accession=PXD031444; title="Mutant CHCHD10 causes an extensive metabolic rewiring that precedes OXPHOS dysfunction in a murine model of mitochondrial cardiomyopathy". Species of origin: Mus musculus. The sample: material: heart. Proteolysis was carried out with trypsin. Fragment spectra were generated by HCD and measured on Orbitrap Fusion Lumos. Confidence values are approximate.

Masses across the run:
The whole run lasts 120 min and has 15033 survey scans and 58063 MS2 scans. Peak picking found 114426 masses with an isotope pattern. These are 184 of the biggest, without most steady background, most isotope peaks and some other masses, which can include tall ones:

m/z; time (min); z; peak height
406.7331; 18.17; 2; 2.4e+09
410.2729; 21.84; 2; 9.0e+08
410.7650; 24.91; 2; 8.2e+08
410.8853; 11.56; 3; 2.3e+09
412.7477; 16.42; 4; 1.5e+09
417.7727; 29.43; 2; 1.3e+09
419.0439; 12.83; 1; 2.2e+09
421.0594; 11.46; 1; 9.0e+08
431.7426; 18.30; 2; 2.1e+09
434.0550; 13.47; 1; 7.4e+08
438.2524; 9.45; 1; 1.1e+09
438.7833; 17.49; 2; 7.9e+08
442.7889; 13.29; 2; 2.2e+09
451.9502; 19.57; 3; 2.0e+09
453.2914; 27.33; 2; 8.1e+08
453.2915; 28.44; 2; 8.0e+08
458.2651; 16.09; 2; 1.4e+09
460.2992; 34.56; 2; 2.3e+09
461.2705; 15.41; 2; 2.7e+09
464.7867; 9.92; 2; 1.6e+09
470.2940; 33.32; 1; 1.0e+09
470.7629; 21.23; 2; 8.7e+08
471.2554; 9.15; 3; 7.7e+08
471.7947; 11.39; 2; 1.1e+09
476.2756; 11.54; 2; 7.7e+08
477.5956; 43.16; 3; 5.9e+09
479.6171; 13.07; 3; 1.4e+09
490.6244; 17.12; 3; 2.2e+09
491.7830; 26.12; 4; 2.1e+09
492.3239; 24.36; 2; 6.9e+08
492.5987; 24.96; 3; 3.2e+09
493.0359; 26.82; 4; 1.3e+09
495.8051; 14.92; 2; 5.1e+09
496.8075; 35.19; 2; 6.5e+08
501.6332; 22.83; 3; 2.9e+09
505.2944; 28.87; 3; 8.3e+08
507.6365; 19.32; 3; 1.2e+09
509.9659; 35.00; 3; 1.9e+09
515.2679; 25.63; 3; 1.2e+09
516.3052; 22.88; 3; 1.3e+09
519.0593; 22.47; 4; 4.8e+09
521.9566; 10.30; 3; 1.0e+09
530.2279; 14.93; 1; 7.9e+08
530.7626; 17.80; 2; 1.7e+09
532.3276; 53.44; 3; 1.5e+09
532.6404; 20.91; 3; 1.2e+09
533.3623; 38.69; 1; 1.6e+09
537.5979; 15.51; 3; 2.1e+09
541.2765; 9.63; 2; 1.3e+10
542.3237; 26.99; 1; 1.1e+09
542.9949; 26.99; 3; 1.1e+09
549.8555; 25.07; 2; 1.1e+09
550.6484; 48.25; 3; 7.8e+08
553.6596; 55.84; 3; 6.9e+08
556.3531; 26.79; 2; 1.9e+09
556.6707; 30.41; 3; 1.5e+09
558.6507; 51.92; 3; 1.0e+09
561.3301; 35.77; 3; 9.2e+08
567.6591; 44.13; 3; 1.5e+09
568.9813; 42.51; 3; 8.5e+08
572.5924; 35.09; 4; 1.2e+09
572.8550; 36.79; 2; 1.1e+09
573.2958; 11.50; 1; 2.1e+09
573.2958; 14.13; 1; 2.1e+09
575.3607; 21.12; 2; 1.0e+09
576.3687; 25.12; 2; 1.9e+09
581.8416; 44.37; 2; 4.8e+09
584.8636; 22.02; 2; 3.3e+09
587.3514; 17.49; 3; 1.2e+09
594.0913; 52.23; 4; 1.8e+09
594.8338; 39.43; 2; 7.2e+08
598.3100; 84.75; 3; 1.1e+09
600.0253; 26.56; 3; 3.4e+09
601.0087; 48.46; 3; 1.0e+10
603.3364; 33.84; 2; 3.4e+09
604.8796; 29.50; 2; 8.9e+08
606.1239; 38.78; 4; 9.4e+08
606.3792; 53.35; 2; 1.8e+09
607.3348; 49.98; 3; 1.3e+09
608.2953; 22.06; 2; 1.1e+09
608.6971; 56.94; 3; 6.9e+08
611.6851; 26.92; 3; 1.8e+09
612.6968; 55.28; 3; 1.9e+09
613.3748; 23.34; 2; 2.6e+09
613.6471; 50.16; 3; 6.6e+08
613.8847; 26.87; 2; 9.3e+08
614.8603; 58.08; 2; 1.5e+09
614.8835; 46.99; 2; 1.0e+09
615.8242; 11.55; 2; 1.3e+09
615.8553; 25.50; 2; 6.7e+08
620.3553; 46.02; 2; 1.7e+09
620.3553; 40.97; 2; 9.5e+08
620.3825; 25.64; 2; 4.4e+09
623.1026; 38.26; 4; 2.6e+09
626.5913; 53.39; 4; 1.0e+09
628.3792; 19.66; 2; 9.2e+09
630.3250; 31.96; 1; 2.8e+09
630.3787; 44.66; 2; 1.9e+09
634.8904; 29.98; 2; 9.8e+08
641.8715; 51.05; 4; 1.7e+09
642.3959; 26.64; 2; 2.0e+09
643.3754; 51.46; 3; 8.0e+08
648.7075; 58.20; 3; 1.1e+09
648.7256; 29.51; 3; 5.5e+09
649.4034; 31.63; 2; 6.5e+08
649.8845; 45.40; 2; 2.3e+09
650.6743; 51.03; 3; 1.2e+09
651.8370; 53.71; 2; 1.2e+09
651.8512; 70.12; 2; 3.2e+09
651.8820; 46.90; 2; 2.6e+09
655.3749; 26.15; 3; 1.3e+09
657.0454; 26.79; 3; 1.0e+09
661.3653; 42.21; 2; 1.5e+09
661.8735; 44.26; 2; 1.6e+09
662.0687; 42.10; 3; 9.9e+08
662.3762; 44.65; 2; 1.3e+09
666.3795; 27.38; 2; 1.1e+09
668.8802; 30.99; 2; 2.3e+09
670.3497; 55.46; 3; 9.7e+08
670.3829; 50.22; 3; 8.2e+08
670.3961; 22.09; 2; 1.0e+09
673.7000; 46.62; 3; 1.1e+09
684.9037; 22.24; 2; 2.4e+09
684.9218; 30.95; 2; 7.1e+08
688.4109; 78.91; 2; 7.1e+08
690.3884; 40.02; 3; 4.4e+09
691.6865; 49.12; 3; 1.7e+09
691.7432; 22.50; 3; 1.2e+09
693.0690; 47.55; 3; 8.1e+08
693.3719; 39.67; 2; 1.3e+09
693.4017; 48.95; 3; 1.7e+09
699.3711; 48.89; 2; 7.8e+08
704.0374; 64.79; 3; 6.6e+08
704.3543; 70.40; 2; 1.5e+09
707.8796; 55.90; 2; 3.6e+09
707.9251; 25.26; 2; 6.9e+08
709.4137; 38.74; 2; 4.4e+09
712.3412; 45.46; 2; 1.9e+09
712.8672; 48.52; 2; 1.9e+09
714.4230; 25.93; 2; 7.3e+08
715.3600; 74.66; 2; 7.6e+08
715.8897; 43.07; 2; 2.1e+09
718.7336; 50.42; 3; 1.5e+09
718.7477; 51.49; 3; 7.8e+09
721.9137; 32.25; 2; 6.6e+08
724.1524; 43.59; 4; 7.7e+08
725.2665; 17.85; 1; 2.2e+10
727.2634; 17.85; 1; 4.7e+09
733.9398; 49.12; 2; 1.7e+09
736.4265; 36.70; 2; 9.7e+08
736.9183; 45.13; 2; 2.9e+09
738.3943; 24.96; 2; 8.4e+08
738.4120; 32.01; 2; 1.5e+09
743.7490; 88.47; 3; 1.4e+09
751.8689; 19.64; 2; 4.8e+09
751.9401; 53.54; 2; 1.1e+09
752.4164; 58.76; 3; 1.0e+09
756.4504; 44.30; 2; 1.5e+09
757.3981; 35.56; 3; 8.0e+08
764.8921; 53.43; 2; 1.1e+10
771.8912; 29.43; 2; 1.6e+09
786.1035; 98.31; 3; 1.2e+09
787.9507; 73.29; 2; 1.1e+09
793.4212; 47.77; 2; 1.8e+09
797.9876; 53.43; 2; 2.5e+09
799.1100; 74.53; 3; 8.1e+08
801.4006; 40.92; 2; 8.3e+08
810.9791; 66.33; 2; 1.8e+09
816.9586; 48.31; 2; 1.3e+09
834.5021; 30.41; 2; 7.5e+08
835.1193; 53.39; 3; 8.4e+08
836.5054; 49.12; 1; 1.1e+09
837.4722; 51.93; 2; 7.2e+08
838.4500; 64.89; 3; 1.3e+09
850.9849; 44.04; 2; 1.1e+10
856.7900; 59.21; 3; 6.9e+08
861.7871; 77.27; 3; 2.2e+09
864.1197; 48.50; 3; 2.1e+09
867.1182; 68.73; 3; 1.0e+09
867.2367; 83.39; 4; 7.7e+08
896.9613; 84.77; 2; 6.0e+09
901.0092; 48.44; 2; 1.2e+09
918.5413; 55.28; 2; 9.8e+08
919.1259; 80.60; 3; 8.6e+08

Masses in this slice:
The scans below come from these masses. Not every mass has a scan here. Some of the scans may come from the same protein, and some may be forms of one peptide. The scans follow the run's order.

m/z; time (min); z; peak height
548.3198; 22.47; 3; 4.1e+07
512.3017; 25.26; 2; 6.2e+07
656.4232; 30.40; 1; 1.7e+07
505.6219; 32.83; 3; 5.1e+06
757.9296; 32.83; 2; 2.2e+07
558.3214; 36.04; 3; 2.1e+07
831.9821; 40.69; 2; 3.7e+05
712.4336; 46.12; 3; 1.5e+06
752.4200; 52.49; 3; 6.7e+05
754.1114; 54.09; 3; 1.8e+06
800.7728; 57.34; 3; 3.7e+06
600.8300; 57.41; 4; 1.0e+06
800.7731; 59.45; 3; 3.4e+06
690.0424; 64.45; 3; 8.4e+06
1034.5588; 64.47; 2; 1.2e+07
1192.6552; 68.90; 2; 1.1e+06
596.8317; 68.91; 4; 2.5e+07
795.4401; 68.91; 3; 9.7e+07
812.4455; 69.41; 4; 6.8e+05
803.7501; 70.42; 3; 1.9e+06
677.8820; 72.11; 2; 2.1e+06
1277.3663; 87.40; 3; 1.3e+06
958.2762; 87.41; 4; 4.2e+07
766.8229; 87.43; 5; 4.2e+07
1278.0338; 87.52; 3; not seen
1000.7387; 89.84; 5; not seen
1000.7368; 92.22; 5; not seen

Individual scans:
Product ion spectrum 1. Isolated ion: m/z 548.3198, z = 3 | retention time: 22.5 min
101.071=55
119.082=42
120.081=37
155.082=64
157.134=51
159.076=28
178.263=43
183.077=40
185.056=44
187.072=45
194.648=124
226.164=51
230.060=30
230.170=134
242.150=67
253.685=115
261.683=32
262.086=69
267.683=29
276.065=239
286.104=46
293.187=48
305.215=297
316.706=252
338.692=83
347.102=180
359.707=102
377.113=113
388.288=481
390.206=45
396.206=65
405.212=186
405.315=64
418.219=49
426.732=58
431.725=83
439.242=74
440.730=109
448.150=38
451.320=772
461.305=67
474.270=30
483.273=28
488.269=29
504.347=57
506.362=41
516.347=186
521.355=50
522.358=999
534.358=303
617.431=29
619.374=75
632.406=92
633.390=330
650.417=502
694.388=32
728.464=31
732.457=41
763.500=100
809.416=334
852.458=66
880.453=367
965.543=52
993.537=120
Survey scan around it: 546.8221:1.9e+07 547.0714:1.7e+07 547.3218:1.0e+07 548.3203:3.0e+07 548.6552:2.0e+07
Peptide matches:
1) K[TMTpro]TC[Carbamidomethyl]DALQAK[TMTpro] (fairly high)
Annotated peaks: 101.071: imm(Q) | 159.076: int. DA-CO | 187.072: int. DA | 226.164: y1++ | 242.150: int. LQ | 261.683: y2++ | 262.086: int. TC[Carbamidomethyl] | 267.683: b2++ | 276.065: int. C[Carbamidomethyl]D | 305.215: whole tag | 338.692: b3-H2O++ | 347.102: int. C[Carbamidomethyl]DA | 377.113: int. TC[Carbamidomethyl]D | 396.206: b4-H2O++ | 405.212: b4++ | 405.315: a1 | 431.725: b5-H2O++ | 440.730: b5++ | 448.150: int. TC[Carbamidomethyl]DA | 451.320: y1 | 488.269: b6-H2O++ | 504.347: y2-H2O | 506.362: a2 | 516.347: b2-H2O | 522.358: y2 | 534.358: b2 | 632.406: y3-H2O | 633.390: y3-NH3 | 650.417: y3 | 694.388: b3 | 763.500: y4 | 809.416: b4 | 852.458: a5 | 880.453: b5 | 965.543: a6 | 993.537: b6

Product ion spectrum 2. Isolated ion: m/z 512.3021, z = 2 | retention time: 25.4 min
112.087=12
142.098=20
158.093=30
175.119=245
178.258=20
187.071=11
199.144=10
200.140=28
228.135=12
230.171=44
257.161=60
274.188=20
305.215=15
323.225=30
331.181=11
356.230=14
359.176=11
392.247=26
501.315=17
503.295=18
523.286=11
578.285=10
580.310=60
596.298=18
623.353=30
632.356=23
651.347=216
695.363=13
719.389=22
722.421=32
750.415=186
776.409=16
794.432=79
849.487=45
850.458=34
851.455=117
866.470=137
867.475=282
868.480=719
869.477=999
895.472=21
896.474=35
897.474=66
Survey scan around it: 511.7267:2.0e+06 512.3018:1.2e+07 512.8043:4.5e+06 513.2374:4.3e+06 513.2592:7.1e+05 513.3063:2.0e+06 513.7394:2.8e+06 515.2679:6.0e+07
Peptide matches:
1) [TMTpro]-SMGAVVR (high)
Annotated peaks: 112.087: imm(R-NH3) | 158.093: y1-NH3 | 175.119: y1 | 228.135: int. GAV | 257.161: y2-NH3 | 274.188: y2 | 305.215: whole tag | 356.230: y3-NH3 | 359.176: int. MGAV | 392.247: b1 | 501.315: y5 | 503.295: parent-H2O++ | 523.286: b2 | 580.310: b3 | 623.353: a4 | 632.356: y6 | 651.347: b4 | 722.421: a5 | 750.415: b5 | 849.487: b6

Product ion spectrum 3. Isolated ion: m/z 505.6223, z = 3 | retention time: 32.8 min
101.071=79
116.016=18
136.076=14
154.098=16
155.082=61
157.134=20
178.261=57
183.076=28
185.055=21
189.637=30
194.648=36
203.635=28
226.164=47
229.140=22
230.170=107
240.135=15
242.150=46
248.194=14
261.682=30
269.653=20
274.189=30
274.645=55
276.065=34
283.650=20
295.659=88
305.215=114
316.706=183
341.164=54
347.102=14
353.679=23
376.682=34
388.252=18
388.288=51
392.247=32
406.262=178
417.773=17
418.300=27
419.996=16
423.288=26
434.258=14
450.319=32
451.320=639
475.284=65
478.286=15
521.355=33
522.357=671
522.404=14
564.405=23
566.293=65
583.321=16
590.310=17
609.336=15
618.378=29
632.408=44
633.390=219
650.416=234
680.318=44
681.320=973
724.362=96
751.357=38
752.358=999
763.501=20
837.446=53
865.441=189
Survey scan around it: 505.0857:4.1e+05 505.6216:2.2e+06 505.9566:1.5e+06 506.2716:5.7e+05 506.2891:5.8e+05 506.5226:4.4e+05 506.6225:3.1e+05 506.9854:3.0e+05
Compared with scan 1, the neutral mass is about 128.09 Da lighter. Shared peaks include that scan's y1, y1++, y2, y2++, y3 and y4. Shifted by that mass: scan 1's b2 to 406.262 (b1 here), b3 to 566.293 (b2 here), b4 to 681.320 (b3 here), b5 to 752.358 (b4 here), b6 to 865.441 (b5 here).
Peptide matches:
1) [TMTpro]-TC[Carbamidomethyl]DALQAK[TMTpro] (high)
Annotated peaks: 101.071: imm(Q) | 226.164: y1++ | 242.150: int. LQ | 261.682: y2++ | 276.065: int. C[Carbamidomethyl]D | 305.215: whole tag | 347.102: int. C[Carbamidomethyl]DA | 406.262: b1 | 417.773: y5++ | 451.320: y1 | 475.284: y6++ | 522.357: y2 | 566.293: b2 | 632.408: y3-H2O | 633.390: y3-NH3 | 650.416: y3 | 681.320: b3 | 724.362: a4 | 752.358: b4 | 763.501: y4 | 837.446: a5 | 865.441: b5

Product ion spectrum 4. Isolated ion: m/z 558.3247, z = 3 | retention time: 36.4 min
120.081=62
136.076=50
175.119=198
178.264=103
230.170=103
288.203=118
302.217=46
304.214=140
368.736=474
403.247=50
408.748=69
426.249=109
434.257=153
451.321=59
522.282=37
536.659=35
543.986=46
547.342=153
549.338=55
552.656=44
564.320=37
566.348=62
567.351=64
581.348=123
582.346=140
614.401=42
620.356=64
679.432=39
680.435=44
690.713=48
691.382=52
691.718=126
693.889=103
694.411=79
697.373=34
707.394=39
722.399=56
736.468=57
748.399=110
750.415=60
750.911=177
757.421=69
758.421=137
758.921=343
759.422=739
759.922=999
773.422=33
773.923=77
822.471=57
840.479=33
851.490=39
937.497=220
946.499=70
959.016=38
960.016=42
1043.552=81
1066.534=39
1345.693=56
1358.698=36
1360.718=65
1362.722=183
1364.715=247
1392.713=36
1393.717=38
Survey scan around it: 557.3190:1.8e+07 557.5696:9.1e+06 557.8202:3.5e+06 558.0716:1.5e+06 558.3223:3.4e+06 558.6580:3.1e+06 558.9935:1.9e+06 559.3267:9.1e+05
Peptide matches:
1) [TMTpro]-EIFQN[Deamidated]EK[TMTpro]R (high)
Annotated peaks: 120.081: imm(F) | 175.119: y1 | 304.214: y2++ | 368.736: y3++ | 426.249: y4++ | 434.257: b1 | 547.342: b2 | 620.356: y7++ | 694.411: b3 | 736.468: y3 | 822.471: b4 | 851.490: y4 | 937.497: b5 | 1066.534: b6

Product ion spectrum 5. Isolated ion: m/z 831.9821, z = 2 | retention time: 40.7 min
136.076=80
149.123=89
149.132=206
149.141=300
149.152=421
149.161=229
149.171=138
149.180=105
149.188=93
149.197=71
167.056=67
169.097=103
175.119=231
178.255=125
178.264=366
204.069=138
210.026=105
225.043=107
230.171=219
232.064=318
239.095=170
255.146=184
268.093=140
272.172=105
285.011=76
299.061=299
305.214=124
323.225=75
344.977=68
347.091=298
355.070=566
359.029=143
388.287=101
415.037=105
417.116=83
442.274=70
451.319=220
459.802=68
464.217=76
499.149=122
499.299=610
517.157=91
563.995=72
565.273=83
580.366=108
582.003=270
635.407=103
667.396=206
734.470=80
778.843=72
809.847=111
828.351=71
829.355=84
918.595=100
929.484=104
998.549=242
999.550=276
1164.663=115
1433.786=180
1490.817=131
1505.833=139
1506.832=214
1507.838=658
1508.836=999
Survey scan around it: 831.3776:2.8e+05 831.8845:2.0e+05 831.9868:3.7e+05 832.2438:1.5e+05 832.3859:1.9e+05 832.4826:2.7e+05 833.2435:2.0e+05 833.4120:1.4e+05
Peptide matches:
1) [TMTpro]-KTTVLAMDQVPR (low)
2) K[TMTpro]TTVLAMDQVPR (very low)
Too few site-determining ions to place the modification firmly.
Annotated peaks (top candidate): 175.119: y1 | 255.146: y2-NH3 | 272.172: y2 | 305.214: whole tag | 459.802: b6++ | 499.299: y4 | 635.407: b3 | 734.470: b4 | 918.595: b6 | 929.484: y8 | 1164.663: b8

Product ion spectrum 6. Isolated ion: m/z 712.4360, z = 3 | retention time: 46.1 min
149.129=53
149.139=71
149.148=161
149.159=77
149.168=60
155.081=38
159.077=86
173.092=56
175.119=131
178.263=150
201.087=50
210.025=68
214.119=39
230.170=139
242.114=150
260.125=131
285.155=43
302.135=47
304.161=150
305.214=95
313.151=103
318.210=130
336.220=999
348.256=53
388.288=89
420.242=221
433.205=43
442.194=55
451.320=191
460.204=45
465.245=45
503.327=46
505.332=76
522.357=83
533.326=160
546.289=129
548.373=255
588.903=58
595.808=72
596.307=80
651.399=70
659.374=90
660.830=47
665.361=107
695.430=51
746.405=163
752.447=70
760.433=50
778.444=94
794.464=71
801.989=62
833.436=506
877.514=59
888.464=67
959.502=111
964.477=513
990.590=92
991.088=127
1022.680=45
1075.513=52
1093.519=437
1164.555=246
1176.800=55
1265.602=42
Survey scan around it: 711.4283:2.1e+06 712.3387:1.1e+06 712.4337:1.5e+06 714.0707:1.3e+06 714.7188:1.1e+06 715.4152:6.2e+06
Peptide matches:
1) [TMTpro]-N[Deamidated]IPEEAPVK[TMTpro]PK[TMTpro] (high)
Annotated peaks: 305.214: whole tag | 420.242: b1 | 451.320: y1 | 505.332: a2 | 533.326: b2 | 548.373: y2 | 588.903: y5++ | 794.464: b9++ | 801.989: y9++ | 888.464: b5 | 959.502: b6 | 1176.800: y5

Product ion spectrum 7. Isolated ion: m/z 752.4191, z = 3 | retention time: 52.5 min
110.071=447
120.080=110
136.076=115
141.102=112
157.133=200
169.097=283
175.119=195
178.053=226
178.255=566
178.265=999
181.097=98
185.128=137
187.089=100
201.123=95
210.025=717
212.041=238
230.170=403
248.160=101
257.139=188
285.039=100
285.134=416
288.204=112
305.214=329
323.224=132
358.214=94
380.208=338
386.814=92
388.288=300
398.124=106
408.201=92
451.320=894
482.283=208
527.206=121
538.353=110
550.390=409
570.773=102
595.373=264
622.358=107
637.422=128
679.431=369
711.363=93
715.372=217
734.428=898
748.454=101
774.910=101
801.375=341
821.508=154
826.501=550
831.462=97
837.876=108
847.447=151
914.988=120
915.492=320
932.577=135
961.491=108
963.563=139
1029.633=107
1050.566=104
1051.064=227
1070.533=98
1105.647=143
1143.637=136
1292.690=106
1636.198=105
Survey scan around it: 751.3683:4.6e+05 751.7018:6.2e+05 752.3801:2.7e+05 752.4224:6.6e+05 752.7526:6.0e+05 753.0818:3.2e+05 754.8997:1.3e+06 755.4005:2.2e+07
Peptide matches:
1) AISPDK[TMTpro]DNFHFEVK[TMTpro] (fairly high)
Annotated peaks: 110.071: imm(H) | 120.080: imm(F) | 157.133: a2 | 185.128: b2 | 305.214: whole tag | 451.320: y1 | 482.283: y5++ | 550.390: y2 | 679.431: y3 | 715.372: b10++ | 826.501: y4 | 963.563: y5 | 1292.690: b9

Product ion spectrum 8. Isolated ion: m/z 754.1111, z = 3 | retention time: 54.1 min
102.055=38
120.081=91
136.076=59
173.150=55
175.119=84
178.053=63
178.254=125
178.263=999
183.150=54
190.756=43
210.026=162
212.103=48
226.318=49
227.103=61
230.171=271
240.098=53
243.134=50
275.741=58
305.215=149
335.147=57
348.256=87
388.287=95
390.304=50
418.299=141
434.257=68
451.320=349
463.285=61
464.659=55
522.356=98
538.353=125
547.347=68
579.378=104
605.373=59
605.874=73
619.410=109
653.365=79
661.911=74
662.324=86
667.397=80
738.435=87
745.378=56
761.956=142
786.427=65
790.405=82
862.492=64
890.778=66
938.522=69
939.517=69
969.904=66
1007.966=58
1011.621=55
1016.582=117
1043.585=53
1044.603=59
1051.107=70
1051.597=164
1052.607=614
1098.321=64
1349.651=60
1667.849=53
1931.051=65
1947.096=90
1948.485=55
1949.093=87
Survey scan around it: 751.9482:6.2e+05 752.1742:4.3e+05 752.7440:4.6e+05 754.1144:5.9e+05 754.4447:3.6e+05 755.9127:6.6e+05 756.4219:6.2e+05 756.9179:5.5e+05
Peptide matches:
1) [TMTpro]-LTEK[TMTpro]ELAEAESK[TMTpro] (high)
Annotated peaks: 102.055: imm(E) | 305.215: whole tag | 390.304: a1 | 418.299: b1 | 451.320: y1 | 538.353: y2 | 605.373: b5++ | 605.874: b5++ iso1 | 661.911: b6++ | 667.397: y3 | 738.435: y4 | 761.956: b8++ | 862.492: y10-H2O++ | 938.522: y6 | 1051.597: y7

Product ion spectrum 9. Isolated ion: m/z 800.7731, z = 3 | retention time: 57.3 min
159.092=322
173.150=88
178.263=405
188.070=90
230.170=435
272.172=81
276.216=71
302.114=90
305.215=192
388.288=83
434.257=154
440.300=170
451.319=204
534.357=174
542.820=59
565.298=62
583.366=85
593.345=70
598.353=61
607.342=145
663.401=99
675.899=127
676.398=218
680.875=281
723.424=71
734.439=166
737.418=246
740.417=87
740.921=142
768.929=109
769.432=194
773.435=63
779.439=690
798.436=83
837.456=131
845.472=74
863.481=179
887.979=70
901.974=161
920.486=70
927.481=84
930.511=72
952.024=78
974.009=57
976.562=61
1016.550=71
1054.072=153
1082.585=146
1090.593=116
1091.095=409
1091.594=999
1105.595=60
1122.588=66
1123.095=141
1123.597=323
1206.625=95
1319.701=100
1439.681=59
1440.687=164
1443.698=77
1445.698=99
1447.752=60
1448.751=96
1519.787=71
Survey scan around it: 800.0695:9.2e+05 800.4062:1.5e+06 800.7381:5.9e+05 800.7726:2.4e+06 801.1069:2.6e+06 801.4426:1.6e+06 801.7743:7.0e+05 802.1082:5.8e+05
Peptide matches:
1) [TMTpro]-EMSK[TMTpro]EFIEAEM[Oxidation]K[TMTpro] (high)
Annotated peaks: 305.215: whole tag | 434.257: b1 | 451.319: y1 | 534.357: y2-CH4SO | 542.820: b4++ | 565.298: b2 | 598.353: y2 | 607.342: b5++ | 663.401: y3-CH4SO | 680.875: b6++ | 734.439: y4-CH4SO | 737.418: b7++ | 779.439: parent-CH4SO+++ | 798.436: y4 | 837.456: b9++ | 863.481: y5-CH4SO | 901.974: b10++ | 927.481: y5 | 976.562: y6-CH4SO

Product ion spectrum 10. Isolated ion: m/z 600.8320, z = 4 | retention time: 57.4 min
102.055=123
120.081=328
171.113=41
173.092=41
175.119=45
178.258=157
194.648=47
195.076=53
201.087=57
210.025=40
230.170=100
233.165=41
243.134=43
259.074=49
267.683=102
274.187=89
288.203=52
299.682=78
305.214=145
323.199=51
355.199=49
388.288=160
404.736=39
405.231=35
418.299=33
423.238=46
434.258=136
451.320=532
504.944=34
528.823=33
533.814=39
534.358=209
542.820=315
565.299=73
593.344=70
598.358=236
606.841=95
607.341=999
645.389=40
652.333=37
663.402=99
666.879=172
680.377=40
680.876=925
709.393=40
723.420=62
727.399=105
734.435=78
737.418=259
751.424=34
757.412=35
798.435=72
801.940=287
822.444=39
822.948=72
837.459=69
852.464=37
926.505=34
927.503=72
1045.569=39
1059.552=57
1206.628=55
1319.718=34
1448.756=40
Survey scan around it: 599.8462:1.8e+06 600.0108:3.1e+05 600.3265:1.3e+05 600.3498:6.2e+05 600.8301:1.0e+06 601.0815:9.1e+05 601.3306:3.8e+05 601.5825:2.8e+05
Same neutral mass as scan 9, in a different charge state and at about the same time. The peaks in common include that scan's b4++, b5++, b6++, b7++, b9++, y1, y2 and y4.
Peptide matches:
1) [TMTpro]-EMSK[TMTpro]EFIEAEM[Oxidation]K[TMTpro] (high)
Annotated peaks: 102.055: imm(E) | 120.081: imm(F) | 173.092: int. EA-CO | 201.087: int. EA | 243.134: int. IE | 267.683: y2-CH4SO++ | 299.682: y2++ | 305.214: whole tag | 355.199: y3-H2O++ | 434.258: b1 | 451.320: y1 | 533.814: b4-H2O++ | 534.358: y2-CH4SO | 542.820: b4++ | 565.299: b2 | 598.358: y2 | 607.341: b5++ | 652.333: b3 | 663.402: y3-CH4SO | 680.876: b6++ | 709.393: y3-H2O | 727.399: y3 | 734.435: y4-CH4SO | 737.418: b7++ | 798.435: y4 | 801.940: b8++ | 837.459: b9++

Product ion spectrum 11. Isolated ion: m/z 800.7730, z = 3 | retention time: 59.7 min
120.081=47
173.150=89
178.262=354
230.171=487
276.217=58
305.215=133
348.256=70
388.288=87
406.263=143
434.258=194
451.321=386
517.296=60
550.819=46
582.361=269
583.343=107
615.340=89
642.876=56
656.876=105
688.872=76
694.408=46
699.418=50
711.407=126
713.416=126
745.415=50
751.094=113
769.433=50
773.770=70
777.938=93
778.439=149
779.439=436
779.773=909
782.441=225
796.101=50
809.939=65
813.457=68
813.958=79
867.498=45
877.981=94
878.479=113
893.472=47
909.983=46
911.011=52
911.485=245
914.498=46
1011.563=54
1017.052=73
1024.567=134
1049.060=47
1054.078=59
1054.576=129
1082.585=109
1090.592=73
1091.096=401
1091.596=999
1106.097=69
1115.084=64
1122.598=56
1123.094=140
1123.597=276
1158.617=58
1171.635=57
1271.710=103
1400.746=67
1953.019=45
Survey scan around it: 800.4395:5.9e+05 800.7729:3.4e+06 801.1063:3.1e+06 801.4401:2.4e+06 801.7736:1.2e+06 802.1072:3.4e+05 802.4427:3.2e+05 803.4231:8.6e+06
Peptide matches:
1) [TMTpro]-EM[Oxidation]SK[TMTpro]EFIEAEMK[TMTpro] (high)
Annotated peaks: 120.081: imm(F) | 305.215: whole tag | 406.263: a1 | 434.258: b1 | 451.321: y1 | 517.296: b2-CH4SO | 550.819: b4++ | 582.361: y2 | 615.340: b5++ | 688.872: b6++ | 711.407: y3 | 745.415: b7++ | 779.439: parent-CH4SO+++ | 779.773: parent-CH4SO+++ iso1 | 782.441: y4 | 809.939: b8++ | 893.472: y5-H2O | 909.983: b10++ | 911.485: y5 | 1024.567: y6 | 1171.635: y7

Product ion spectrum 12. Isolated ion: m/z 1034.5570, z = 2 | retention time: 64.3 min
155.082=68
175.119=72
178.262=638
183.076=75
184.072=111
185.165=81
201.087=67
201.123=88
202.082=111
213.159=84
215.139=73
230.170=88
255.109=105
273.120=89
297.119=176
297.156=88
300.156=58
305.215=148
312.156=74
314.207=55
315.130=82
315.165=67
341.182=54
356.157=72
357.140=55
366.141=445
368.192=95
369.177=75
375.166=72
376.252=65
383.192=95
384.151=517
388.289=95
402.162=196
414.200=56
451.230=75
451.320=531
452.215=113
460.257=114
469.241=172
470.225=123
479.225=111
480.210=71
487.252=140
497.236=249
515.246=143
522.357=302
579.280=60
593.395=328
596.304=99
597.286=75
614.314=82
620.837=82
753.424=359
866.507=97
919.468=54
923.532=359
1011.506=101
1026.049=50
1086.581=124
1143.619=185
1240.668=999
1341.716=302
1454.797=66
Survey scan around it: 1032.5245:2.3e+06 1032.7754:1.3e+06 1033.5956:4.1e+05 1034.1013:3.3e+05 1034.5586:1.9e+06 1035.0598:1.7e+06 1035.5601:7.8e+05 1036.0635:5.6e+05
Peptide matches:
1) EANSIVITPGYGLC[Carbamidomethyl]AAK[TMTpro] (high)
Annotated peaks: 155.082: int. PG | 183.076: b2-H2O | 184.072: int. NS-H2O | 185.165: int. IV-CO | 201.087: b2 | 201.123: int. SI | 202.082: int. NS | 213.159: int. IV | 215.139: int. IT | 255.109: int. ANS-H2O | 273.120: int. ANS | 297.119: b3-H2O | 297.156: int. NSI-H2O | 305.215: whole tag | 314.207: int. VIT | 315.130: b3 | 315.165: int. NSI | 375.166: int. PGYG | 384.151: b4-H2O | 402.162: b4 | 451.320: y1 | 487.252: a5 | 497.236: b5-H2O | 515.246: b5 | 522.357: y2 | 593.395: y3 | 596.304: b6-H2O | 597.286: b6-NH3 | 614.314: b6 | 620.837: y9++ | 753.424: y4 | 866.507: y5 | 923.532: y6 | 1026.049: parent-NH3++ | 1143.619: y8 | 1240.668: y9 | 1341.716: y10 | 1454.797: y11

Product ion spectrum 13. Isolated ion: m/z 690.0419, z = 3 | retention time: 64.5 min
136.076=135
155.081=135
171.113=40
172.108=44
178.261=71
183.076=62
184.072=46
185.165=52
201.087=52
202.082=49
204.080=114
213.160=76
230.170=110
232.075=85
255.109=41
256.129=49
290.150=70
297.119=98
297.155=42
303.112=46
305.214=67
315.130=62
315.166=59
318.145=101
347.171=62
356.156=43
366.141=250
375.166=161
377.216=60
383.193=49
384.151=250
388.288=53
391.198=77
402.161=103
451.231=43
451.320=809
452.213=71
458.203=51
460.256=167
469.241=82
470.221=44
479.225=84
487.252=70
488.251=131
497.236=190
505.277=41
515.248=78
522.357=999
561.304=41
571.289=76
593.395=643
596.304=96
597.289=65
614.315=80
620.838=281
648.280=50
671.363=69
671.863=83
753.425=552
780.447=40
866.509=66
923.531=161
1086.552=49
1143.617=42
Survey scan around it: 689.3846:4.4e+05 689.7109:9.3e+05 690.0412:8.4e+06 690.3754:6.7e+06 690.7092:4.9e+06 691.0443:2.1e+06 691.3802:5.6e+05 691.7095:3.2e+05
Same neutral mass as scan 12, at another charge and at about the same time. The peaks in common include that scan's y1, y2, y3, y4, y5, y6, y8 and y9++.
Peptide matches:
1) EANSIVITPGYGLC[Carbamidomethyl]AAK[TMTpro] (high)
Annotated peaks: 136.076: imm(Y) | 155.081: int. PG | 171.113: int. GL | 183.076: b2-H2O | 184.072: int. NS-H2O | 185.165: int. IV-CO | 201.087: b2 | 202.082: int. NS | 204.080: int. C[Carbamidomethyl]A-CO | 213.160: int. IV | 232.075: int. C[Carbamidomethyl]A | 256.129: int. TPG | 297.119: b3-H2O | 297.155: int. NSI-H2O | 303.112: int. C[Carbamidomethyl]AA | 305.214: whole tag | 315.130: b3 | 315.166: int. NSI | 318.145: int. PGY | 375.166: int. PGYG | 377.216: y4++ | 384.151: b4-H2O | 391.198: int. GYGL | 402.161: b4 | 451.320: y1 | 487.252: a5 | 488.251: int. PGYGL | 497.236: b5-H2O | 515.248: b5 | 522.357: y2 | 593.395: y3 | 596.304: b6-H2O | 597.289: b6-NH3 | 614.315: b6 | 620.838: y9++ | 648.280: int. PGYGLC[Carbamidomethyl] | 671.363: y10++ | 671.863: y10++ iso1 | 753.425: y4 | 866.509: y5 | 923.531: y6 | 1143.617: y8

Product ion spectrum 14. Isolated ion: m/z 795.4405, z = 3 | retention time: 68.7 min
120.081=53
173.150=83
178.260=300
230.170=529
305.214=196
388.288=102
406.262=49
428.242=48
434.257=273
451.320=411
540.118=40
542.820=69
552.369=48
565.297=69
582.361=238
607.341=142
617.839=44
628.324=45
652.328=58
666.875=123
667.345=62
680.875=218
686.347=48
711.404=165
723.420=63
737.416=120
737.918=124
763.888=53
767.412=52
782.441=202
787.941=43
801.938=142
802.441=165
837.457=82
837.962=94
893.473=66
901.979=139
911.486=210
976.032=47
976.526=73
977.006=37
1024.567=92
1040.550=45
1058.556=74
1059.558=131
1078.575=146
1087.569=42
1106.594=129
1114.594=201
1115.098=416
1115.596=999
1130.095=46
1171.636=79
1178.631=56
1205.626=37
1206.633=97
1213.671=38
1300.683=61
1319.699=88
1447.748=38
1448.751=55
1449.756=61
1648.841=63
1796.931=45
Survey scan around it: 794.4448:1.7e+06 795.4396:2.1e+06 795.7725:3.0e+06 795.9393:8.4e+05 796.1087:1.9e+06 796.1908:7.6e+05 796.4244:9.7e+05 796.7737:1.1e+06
Compared with scan 11, this peptide measures about 16.00 Da lighter. Shared peaks include scan 11's b1, y1, y2, y3, y4, y5, y6 and y7. Shifted by that mass, divided by the ion's charge: that scan's b4++ to 542.820, b5++ to 607.341, b6++ to 680.875, b7++ to 737.416, b8++ to 801.938.
Peptide matches:
1) [TMTpro]-EMSK[TMTpro]EFIEAEMK[TMTpro] (high)
Annotated peaks: 120.081: imm(F) | 305.214: whole tag | 406.262: a1 | 434.257: b1 | 451.320: y1 | 542.820: b4++ | 565.297: b2 | 582.361: y2 | 607.341: b5++ | 652.328: b3 | 680.875: b6++ | 711.404: y3 | 737.416: b7++ | 737.918: b7++ iso1 | 782.441: y4 | 801.938: b8++ | 802.441: b8++ iso1 | 837.457: b9++ | 837.962: b9++ iso1 | 893.473: y5-H2O | 901.979: b10++ | 911.486: y5 | 976.032: y11++ | 976.526: y11++ iso1 | 1024.567: y6 | 1171.636: y7 | 1213.671: b5 | 1300.683: y8

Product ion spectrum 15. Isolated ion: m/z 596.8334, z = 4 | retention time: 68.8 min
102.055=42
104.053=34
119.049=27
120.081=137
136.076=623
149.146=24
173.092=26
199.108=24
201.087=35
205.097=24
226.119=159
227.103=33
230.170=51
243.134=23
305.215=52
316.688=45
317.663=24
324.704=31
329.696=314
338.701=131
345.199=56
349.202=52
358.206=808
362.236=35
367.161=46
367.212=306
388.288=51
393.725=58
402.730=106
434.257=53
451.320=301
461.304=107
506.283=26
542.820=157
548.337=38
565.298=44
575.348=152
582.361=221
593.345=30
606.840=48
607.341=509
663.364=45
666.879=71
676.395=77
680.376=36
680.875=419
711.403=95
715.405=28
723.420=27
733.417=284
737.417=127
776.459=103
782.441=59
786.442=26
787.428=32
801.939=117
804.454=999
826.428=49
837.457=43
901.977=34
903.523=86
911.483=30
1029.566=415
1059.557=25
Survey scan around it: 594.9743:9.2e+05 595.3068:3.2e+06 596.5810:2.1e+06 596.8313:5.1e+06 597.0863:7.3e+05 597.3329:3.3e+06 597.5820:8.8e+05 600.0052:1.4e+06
Same neutral mass as scan 14, at another charge and at about the same time. Shared peaks include that scan's b8++, b9++, b10++, y1, y2, y3, y4 and y5.
Peptide matches:
1) [TMTpro]-EMSK[TMTpro]EFIEAEMK[TMTpro] (high)
Annotated peaks: 102.055: imm(E) | 104.053: imm(M) | 120.081: imm(F) | 305.215: whole tag | 434.257: b1 | 451.320: y1 | 542.820: b4++ | 565.298: b2 | 582.361: y2 | 607.341: b5++ | 680.875: b6++ | 711.403: y3 | 737.417: b7++ | 782.441: y4 | 801.939: b8++ | 837.457: b9++ | 901.977: b10++ | 911.483: y5

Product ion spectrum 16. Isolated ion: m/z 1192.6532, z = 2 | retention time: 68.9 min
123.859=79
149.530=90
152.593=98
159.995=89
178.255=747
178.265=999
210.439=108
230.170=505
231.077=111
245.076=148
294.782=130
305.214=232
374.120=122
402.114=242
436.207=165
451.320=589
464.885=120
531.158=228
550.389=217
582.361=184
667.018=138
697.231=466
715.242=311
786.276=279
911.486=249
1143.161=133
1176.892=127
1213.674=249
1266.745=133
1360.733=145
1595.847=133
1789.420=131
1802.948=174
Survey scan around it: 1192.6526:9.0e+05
The same neutral mass as scan 14, in a different charge state and at about the same time. The peaks in common include that scan's b5, y1, y2 and y5.
Peptide matches:
1) [TMTpro]-EMSK[TMTpro]EFIEAEMK[TMTpro] (fairly high)
Annotated peaks: 305.214: whole tag | 451.320: y1 | 582.361: y2 | 911.486: y5 | 1213.674: b5 | 1360.733: b6 | 1802.948: b10

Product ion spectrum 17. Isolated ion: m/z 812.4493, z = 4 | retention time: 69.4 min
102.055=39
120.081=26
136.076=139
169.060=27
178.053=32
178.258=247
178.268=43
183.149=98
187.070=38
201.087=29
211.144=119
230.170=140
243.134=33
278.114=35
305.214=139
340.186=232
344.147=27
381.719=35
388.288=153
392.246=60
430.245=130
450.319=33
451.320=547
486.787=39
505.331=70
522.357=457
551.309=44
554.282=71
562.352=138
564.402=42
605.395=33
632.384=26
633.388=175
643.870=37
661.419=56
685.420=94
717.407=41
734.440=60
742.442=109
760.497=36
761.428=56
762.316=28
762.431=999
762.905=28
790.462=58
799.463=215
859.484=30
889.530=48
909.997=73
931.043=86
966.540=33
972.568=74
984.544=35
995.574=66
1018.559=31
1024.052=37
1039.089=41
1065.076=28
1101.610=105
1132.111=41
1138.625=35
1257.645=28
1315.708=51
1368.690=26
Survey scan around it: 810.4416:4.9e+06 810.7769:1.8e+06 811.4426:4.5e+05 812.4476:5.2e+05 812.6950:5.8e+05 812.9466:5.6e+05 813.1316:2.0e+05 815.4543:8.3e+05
Peptide matches:
1) [TMTpro]-SLGAEPLEVDLK[TMTpro]ESGEGQGGYAK[TMTpro] (high)
Annotated peaks: 102.055: imm(E) | 136.076: imm(Y) | 169.060: int. GE-H2O | 183.149: int. PL-CO | 187.070: int. GE | 201.087: int. AE | 211.144: int. PL | 243.134: int. LE | 278.114: int. GGY | 305.214: whole tag | 340.186: int. EPL | 344.147: int. EVD | 392.246: b1 | 451.320: y1 | 505.331: b2 | 522.357: y2 | 554.282: int. PLEVD | 562.352: b3 | 605.395: a4 | 633.388: b4 | 661.419: int. DLK[TMTpro] | 685.420: y3 | 734.440: a5 | 742.442: y4 | 762.431: b5 | 790.462: int. DLK[TMTpro]E | 799.463: y5 | 859.484: b6 | 909.997: y12++ | 931.043: b12++ | 966.540: y13++ | 972.568: b7 | 984.544: y7 | 995.574: b13++ | 1024.052: y14++ | 1039.089: b14++ | 1065.076: y15-NH3++ | 1101.610: b8 | 1132.111: b16++ | 1257.645: y10 | 1315.708: b10

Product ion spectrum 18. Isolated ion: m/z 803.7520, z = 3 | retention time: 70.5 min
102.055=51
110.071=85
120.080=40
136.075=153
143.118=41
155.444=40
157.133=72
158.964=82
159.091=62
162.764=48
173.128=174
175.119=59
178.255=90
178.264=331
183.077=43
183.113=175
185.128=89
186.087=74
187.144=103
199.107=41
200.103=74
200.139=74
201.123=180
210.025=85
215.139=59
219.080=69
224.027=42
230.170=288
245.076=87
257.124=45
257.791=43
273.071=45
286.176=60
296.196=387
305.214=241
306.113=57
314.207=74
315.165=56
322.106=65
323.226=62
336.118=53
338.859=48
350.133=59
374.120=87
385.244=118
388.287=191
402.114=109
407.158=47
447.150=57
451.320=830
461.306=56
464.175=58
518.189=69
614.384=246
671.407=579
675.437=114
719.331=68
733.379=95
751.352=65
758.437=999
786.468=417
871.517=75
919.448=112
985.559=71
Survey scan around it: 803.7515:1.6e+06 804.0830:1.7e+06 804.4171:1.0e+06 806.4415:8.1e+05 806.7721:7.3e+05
Peptide matches:
1) VTIAQGYDALSSM[Oxidation]ANISGYK[TMTpro] (high)
Annotated peaks: 136.075: imm(Y) | 157.133: int. IA-CO | 173.128: a2 | 183.113: b2-H2O | 185.128: int. IA | 186.087: int. QG | 187.144: int. TI-CO | 200.103: int. AQ | 201.123: b2 | 215.139: int. TI | 219.080: int. M[Oxidation]A | 257.124: int. AQG | 286.176: int. TIA | 296.196: b3-H2O | 305.214: whole tag | 306.113: int. SM[Oxidation]A | 314.207: b3 | 315.165: int. NIS | 322.106: int. SSM[Oxidation] | 336.118: int. GYD | 350.133: int. YDA | 385.244: b4 | 407.158: int. GYDA | 451.320: y1 | 464.175: int. QGYD | 614.384: y2 | 671.407: y3 | 733.379: b7 | 758.437: y4 | 871.517: y5 | 919.448: b9 | 985.559: y6

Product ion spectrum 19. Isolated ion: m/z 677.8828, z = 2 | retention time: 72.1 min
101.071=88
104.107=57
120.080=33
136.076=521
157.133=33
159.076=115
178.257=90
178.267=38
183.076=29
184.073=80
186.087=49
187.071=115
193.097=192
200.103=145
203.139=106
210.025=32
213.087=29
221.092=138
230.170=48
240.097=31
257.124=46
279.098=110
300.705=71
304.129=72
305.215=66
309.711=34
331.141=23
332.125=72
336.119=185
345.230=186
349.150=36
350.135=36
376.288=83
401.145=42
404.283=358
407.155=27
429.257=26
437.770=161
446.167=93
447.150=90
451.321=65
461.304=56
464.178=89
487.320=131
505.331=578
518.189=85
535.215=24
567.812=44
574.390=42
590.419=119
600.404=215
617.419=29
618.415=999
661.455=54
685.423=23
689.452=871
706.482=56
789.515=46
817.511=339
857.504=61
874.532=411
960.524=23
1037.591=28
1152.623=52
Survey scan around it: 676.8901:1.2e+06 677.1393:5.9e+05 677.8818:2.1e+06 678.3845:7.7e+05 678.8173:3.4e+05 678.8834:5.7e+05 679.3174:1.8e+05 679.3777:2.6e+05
Peptide matches:
1) [TMTpro]-VTIAQGYDAL (high)
Annotated peaks: 101.071: imm(Q) | 136.076: imm(Y) | 159.076: int. DA-CO | 186.087: int. QG | 187.071: int. DA | 193.097: int. GY-CO | 200.103: int. AQ | 203.139: y2 | 221.092: int. GY | 257.124: int. AQG | 279.098: int. YD | 305.215: whole tag | 336.119: int. GYD | 349.150: int. QGY | 350.135: int. YDA | 376.288: a1 | 404.283: b1 | 407.155: int. GYDA | 464.178: int. QGYD | 487.320: b2-H2O | 505.331: b2 | 590.419: a3 | 600.404: b3-H2O | 618.415: b3 | 661.455: a4 | 689.452: b4 | 789.515: a5 | 817.511: b5 | 857.504: b6-NH3 | 874.532: b6 | 1037.591: b7 | 1152.623: b8

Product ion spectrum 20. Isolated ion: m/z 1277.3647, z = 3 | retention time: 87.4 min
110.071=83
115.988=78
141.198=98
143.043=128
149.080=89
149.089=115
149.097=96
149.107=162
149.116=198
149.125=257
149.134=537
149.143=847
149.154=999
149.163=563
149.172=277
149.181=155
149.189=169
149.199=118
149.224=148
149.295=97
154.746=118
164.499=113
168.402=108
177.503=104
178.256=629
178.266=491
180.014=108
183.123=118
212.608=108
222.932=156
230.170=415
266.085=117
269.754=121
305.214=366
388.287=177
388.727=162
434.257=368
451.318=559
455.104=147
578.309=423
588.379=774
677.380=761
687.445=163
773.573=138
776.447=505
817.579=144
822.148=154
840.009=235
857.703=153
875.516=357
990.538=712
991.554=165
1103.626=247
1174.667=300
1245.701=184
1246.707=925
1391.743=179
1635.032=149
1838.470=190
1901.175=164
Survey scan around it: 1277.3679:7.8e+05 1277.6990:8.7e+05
Peptide matches:
1) [TMTpro]-EGSVVVDLAAEAGGNFETTK[TMTpro]PGELYVHK[TMTpro] (high)
Annotated peaks: 110.071: imm(H) | 305.214: whole tag | 434.257: b1 | 451.318: y1 | 578.309: b3 | 588.379: y2 | 677.380: b4 | 687.445: y3 | 776.447: b5 | 840.009: y9++ | 875.516: b6 | 990.538: b7 | 1103.626: b8 | 1174.667: b9 | 1245.701: b10 | 1246.707: y8

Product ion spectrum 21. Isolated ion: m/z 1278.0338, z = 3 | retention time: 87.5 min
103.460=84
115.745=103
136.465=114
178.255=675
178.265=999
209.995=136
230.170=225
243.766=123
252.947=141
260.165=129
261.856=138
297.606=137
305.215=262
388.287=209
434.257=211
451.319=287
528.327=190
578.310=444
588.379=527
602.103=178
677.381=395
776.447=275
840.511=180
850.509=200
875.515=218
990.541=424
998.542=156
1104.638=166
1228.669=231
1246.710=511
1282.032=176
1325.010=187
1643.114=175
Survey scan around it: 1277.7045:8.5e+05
Peptide matches:
1) [TMTpro]-EGSVVVDLAAEAGGNFETTK[TMTpro]PGELYVHK[TMTpro] as its M+2 isotope (fairly high)
Annotated peaks: 305.215: whole tag | 434.257: b1 | 451.319: y1 | 578.310: b3 | 588.379: y2 | 677.381: b4 | 776.447: b5 | 850.509: y4 | 875.515: b6 | 990.541: b7 | 1228.669: y17++ | 1246.710: y8

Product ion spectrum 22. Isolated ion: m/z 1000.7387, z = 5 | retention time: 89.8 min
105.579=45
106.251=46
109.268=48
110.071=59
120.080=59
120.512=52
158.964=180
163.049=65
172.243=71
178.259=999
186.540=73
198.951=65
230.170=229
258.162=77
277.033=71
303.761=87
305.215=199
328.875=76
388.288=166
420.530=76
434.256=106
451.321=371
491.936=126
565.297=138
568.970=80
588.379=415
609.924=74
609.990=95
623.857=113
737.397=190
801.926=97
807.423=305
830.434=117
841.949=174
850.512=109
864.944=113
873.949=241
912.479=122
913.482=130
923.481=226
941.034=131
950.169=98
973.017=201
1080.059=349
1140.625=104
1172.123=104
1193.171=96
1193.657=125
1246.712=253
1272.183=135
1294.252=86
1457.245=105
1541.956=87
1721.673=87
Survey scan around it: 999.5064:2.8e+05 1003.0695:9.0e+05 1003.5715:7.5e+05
Peptide matches:
1) [TMTpro]-EMIESM[Oxidation]K[TMTpro]EGSVVVDLAAEAGGNFETTK[TMTpro]PGELYVHK[TMTpro] as its M+1 isotope (medium)
2) [TMTpro]-EMIESM[Oxidation]K[TMTpro]EGSVVVDLAAEAGGN[Deamidated]FETTK[TMTpro]PGELYVHK[TMTpro] (very low)
Deamidation and a 13C precursor both add about 1 Da.
Annotated peaks (top candidate): 110.071: imm(H) | 120.080: imm(F) | 305.215: whole tag | 434.256: b1 | 451.321: y1 | 565.297: b2 | 588.379: y2 | 623.857: y8++ | 737.397: b7++ | 801.926: b8++ | 807.423: b4 | 830.434: b9++ | 850.512: y4 | 864.944: b10-H2O++ | 873.949: b10++ | 923.481: b11++ | 973.017: b12++ | 1080.059: b14++ | 1172.123: b16++ | 1193.171: y16++ | 1246.712: y8 | 1272.183: b18++

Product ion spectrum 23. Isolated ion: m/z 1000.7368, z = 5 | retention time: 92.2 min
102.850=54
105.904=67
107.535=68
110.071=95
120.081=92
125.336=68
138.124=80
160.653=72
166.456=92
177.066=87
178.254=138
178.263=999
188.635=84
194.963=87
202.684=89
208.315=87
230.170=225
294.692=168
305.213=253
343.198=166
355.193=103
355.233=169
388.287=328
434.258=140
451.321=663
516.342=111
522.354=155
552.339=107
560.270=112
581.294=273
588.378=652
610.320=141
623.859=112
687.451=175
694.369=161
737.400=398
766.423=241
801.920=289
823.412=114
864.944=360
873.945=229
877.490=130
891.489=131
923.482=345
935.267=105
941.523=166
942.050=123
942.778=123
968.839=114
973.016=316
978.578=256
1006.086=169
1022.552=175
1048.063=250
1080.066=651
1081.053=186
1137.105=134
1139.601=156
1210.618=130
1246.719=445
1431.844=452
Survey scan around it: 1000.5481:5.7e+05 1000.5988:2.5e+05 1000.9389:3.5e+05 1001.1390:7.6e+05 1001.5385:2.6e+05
Relative to scan 20, this peptide measures about 1169.58 Da heavier. Shared peaks include that scan's b1, y1, y2, y3 and y8.
Peptide matches:
1) [TMTpro]-EM[Oxidation]IESMK[TMTpro]EGSVVVDLAAEAGGN[Deamidated]FETTK[TMTpro]PGELYVHK[TMTpro] (low)
2) [TMTpro]-EM[Oxidation]IESMK[TMTpro]EGSVVVDLAAEAGGNFETTK[TMTpro]PGELYVHK[TMTpro] as its M+1 isotope (low)
Deamidation and a 13C precursor both add about 1 Da.
Annotated peaks (top candidate): 110.071: imm(H) | 120.081: imm(F) | 294.692: y2++ | 305.213: whole tag | 343.198: int. GSVV | 434.258: b1 | 451.321: y1 | 560.270: int. PGELY | 581.294: b2 | 588.378: y2 | 623.859: y8++ | 687.451: y3 | 694.369: b3 | 737.400: b7++ | 801.920: b8++ | 823.412: b4 | 864.944: b10-H2O++ | 873.945: b10++ | 923.482: b11++ | 973.016: b12++ | 1022.552: b13++ | 1080.066: b14++ | 1246.719: y8

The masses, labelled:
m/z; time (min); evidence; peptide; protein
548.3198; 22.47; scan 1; K[TMTpro]TC[Carbamidomethyl]DALQAK[TMTpro]; Nnt
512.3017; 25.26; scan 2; [TMTpro]-SMGAVVR; Nnt
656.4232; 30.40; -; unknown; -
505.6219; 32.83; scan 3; [TMTpro]-TC[Carbamidomethyl]DALQAK[TMTpro]; Nnt
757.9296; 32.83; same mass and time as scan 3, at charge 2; [TMTpro]-TC[Carbamidomethyl]DALQAK[TMTpro]; Nnt
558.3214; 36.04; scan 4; [TMTpro]-EIFQN[Deamidated]EK[TMTpro]R; Nnt
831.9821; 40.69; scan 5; [TMTpro]-KTTVLAMDQVPR (uncertain); Nnt, if the peptide is right
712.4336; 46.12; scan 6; [TMTpro]-N[Deamidated]IPEEAPVK[TMTpro]PK[TMTpro]; Nnt
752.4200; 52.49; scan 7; AISPDK[TMTpro]DNFHFEVK[TMTpro]; Nnt
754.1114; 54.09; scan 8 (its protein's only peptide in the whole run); [TMTpro]-LTEK[TMTpro]ELAEAESK[TMTpro]; Pphln1 (rests on one peptide)
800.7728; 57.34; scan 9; [TMTpro]-EMSK[TMTpro]EFIEAEM[Oxidation]K[TMTpro]; Nnt
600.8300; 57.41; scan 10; [TMTpro]-EMSK[TMTpro]EFIEAEM[Oxidation]K[TMTpro]; Nnt
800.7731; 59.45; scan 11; [TMTpro]-EM[Oxidation]SK[TMTpro]EFIEAEMK[TMTpro]; Nnt
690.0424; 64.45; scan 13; EANSIVITPGYGLC[Carbamidomethyl]AAK[TMTpro]; Nnt
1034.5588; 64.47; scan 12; EANSIVITPGYGLC[Carbamidomethyl]AAK[TMTpro]; Nnt
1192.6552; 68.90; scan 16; [TMTpro]-EMSK[TMTpro]EFIEAEMK[TMTpro]; Nnt
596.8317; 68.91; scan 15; [TMTpro]-EMSK[TMTpro]EFIEAEMK[TMTpro]; Nnt
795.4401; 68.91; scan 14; [TMTpro]-EMSK[TMTpro]EFIEAEMK[TMTpro]; Nnt
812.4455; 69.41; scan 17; [TMTpro]-SLGAEPLEVDLK[TMTpro]ESGEGQGGYAK[TMTpro]; Nnt
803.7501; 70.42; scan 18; VTIAQGYDALSSM[Oxidation]ANISGYK[TMTpro]; Nnt
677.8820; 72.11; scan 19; [TMTpro]-VTIAQGYDAL; Nnt
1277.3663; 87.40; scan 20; [TMTpro]-EGSVVVDLAAEAGGNFETTK[TMTpro]PGELYVHK[TMTpro]; Nnt
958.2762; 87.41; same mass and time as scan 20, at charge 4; [TMTpro]-EGSVVVDLAAEAGGNFETTK[TMTpro]PGELYVHK[TMTpro]; Nnt
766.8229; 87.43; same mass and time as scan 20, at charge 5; [TMTpro]-EGSVVVDLAAEAGGNFETTK[TMTpro]PGELYVHK[TMTpro]; Nnt
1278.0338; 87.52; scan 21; [TMTpro]-EGSVVVDLAAEAGGNFETTK[TMTpro]PGELYVHK[TMTpro] as its M+2 isotope; Nnt
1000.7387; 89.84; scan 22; [TMTpro]-EMIESM[Oxidation]K[TMTpro]EGSVVVDLAAEAGGNFETTK[TMTpro]PGELYVHK[TMTpro] as its M+1 isotope (uncertain); Nnt
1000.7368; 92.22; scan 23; [TMTpro]-EM[Oxidation]IESMK[TMTpro]EGSVVVDLAAEAGGN[Deamidated]FETTK[TMTpro]PGELYVHK[TMTpro] (uncertain); Nnt

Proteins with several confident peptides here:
- Scans 1, 2, 3, 4, 6, 7, 9, 10, 11, 12, 13, 14, 15, 16, 17, 18, 19, 20, 21, 22 and 23: 13 peptides of NAD(P) transhydrogenase, mitochondrial (Nnt, Q61941). These scans cover residues 64-71, 183-202, 248-254, 268-302, 332-366, 398-411, 443-453, 923-939 and 1071-1079 of its 1086 residues. Scan 5 may belong here too.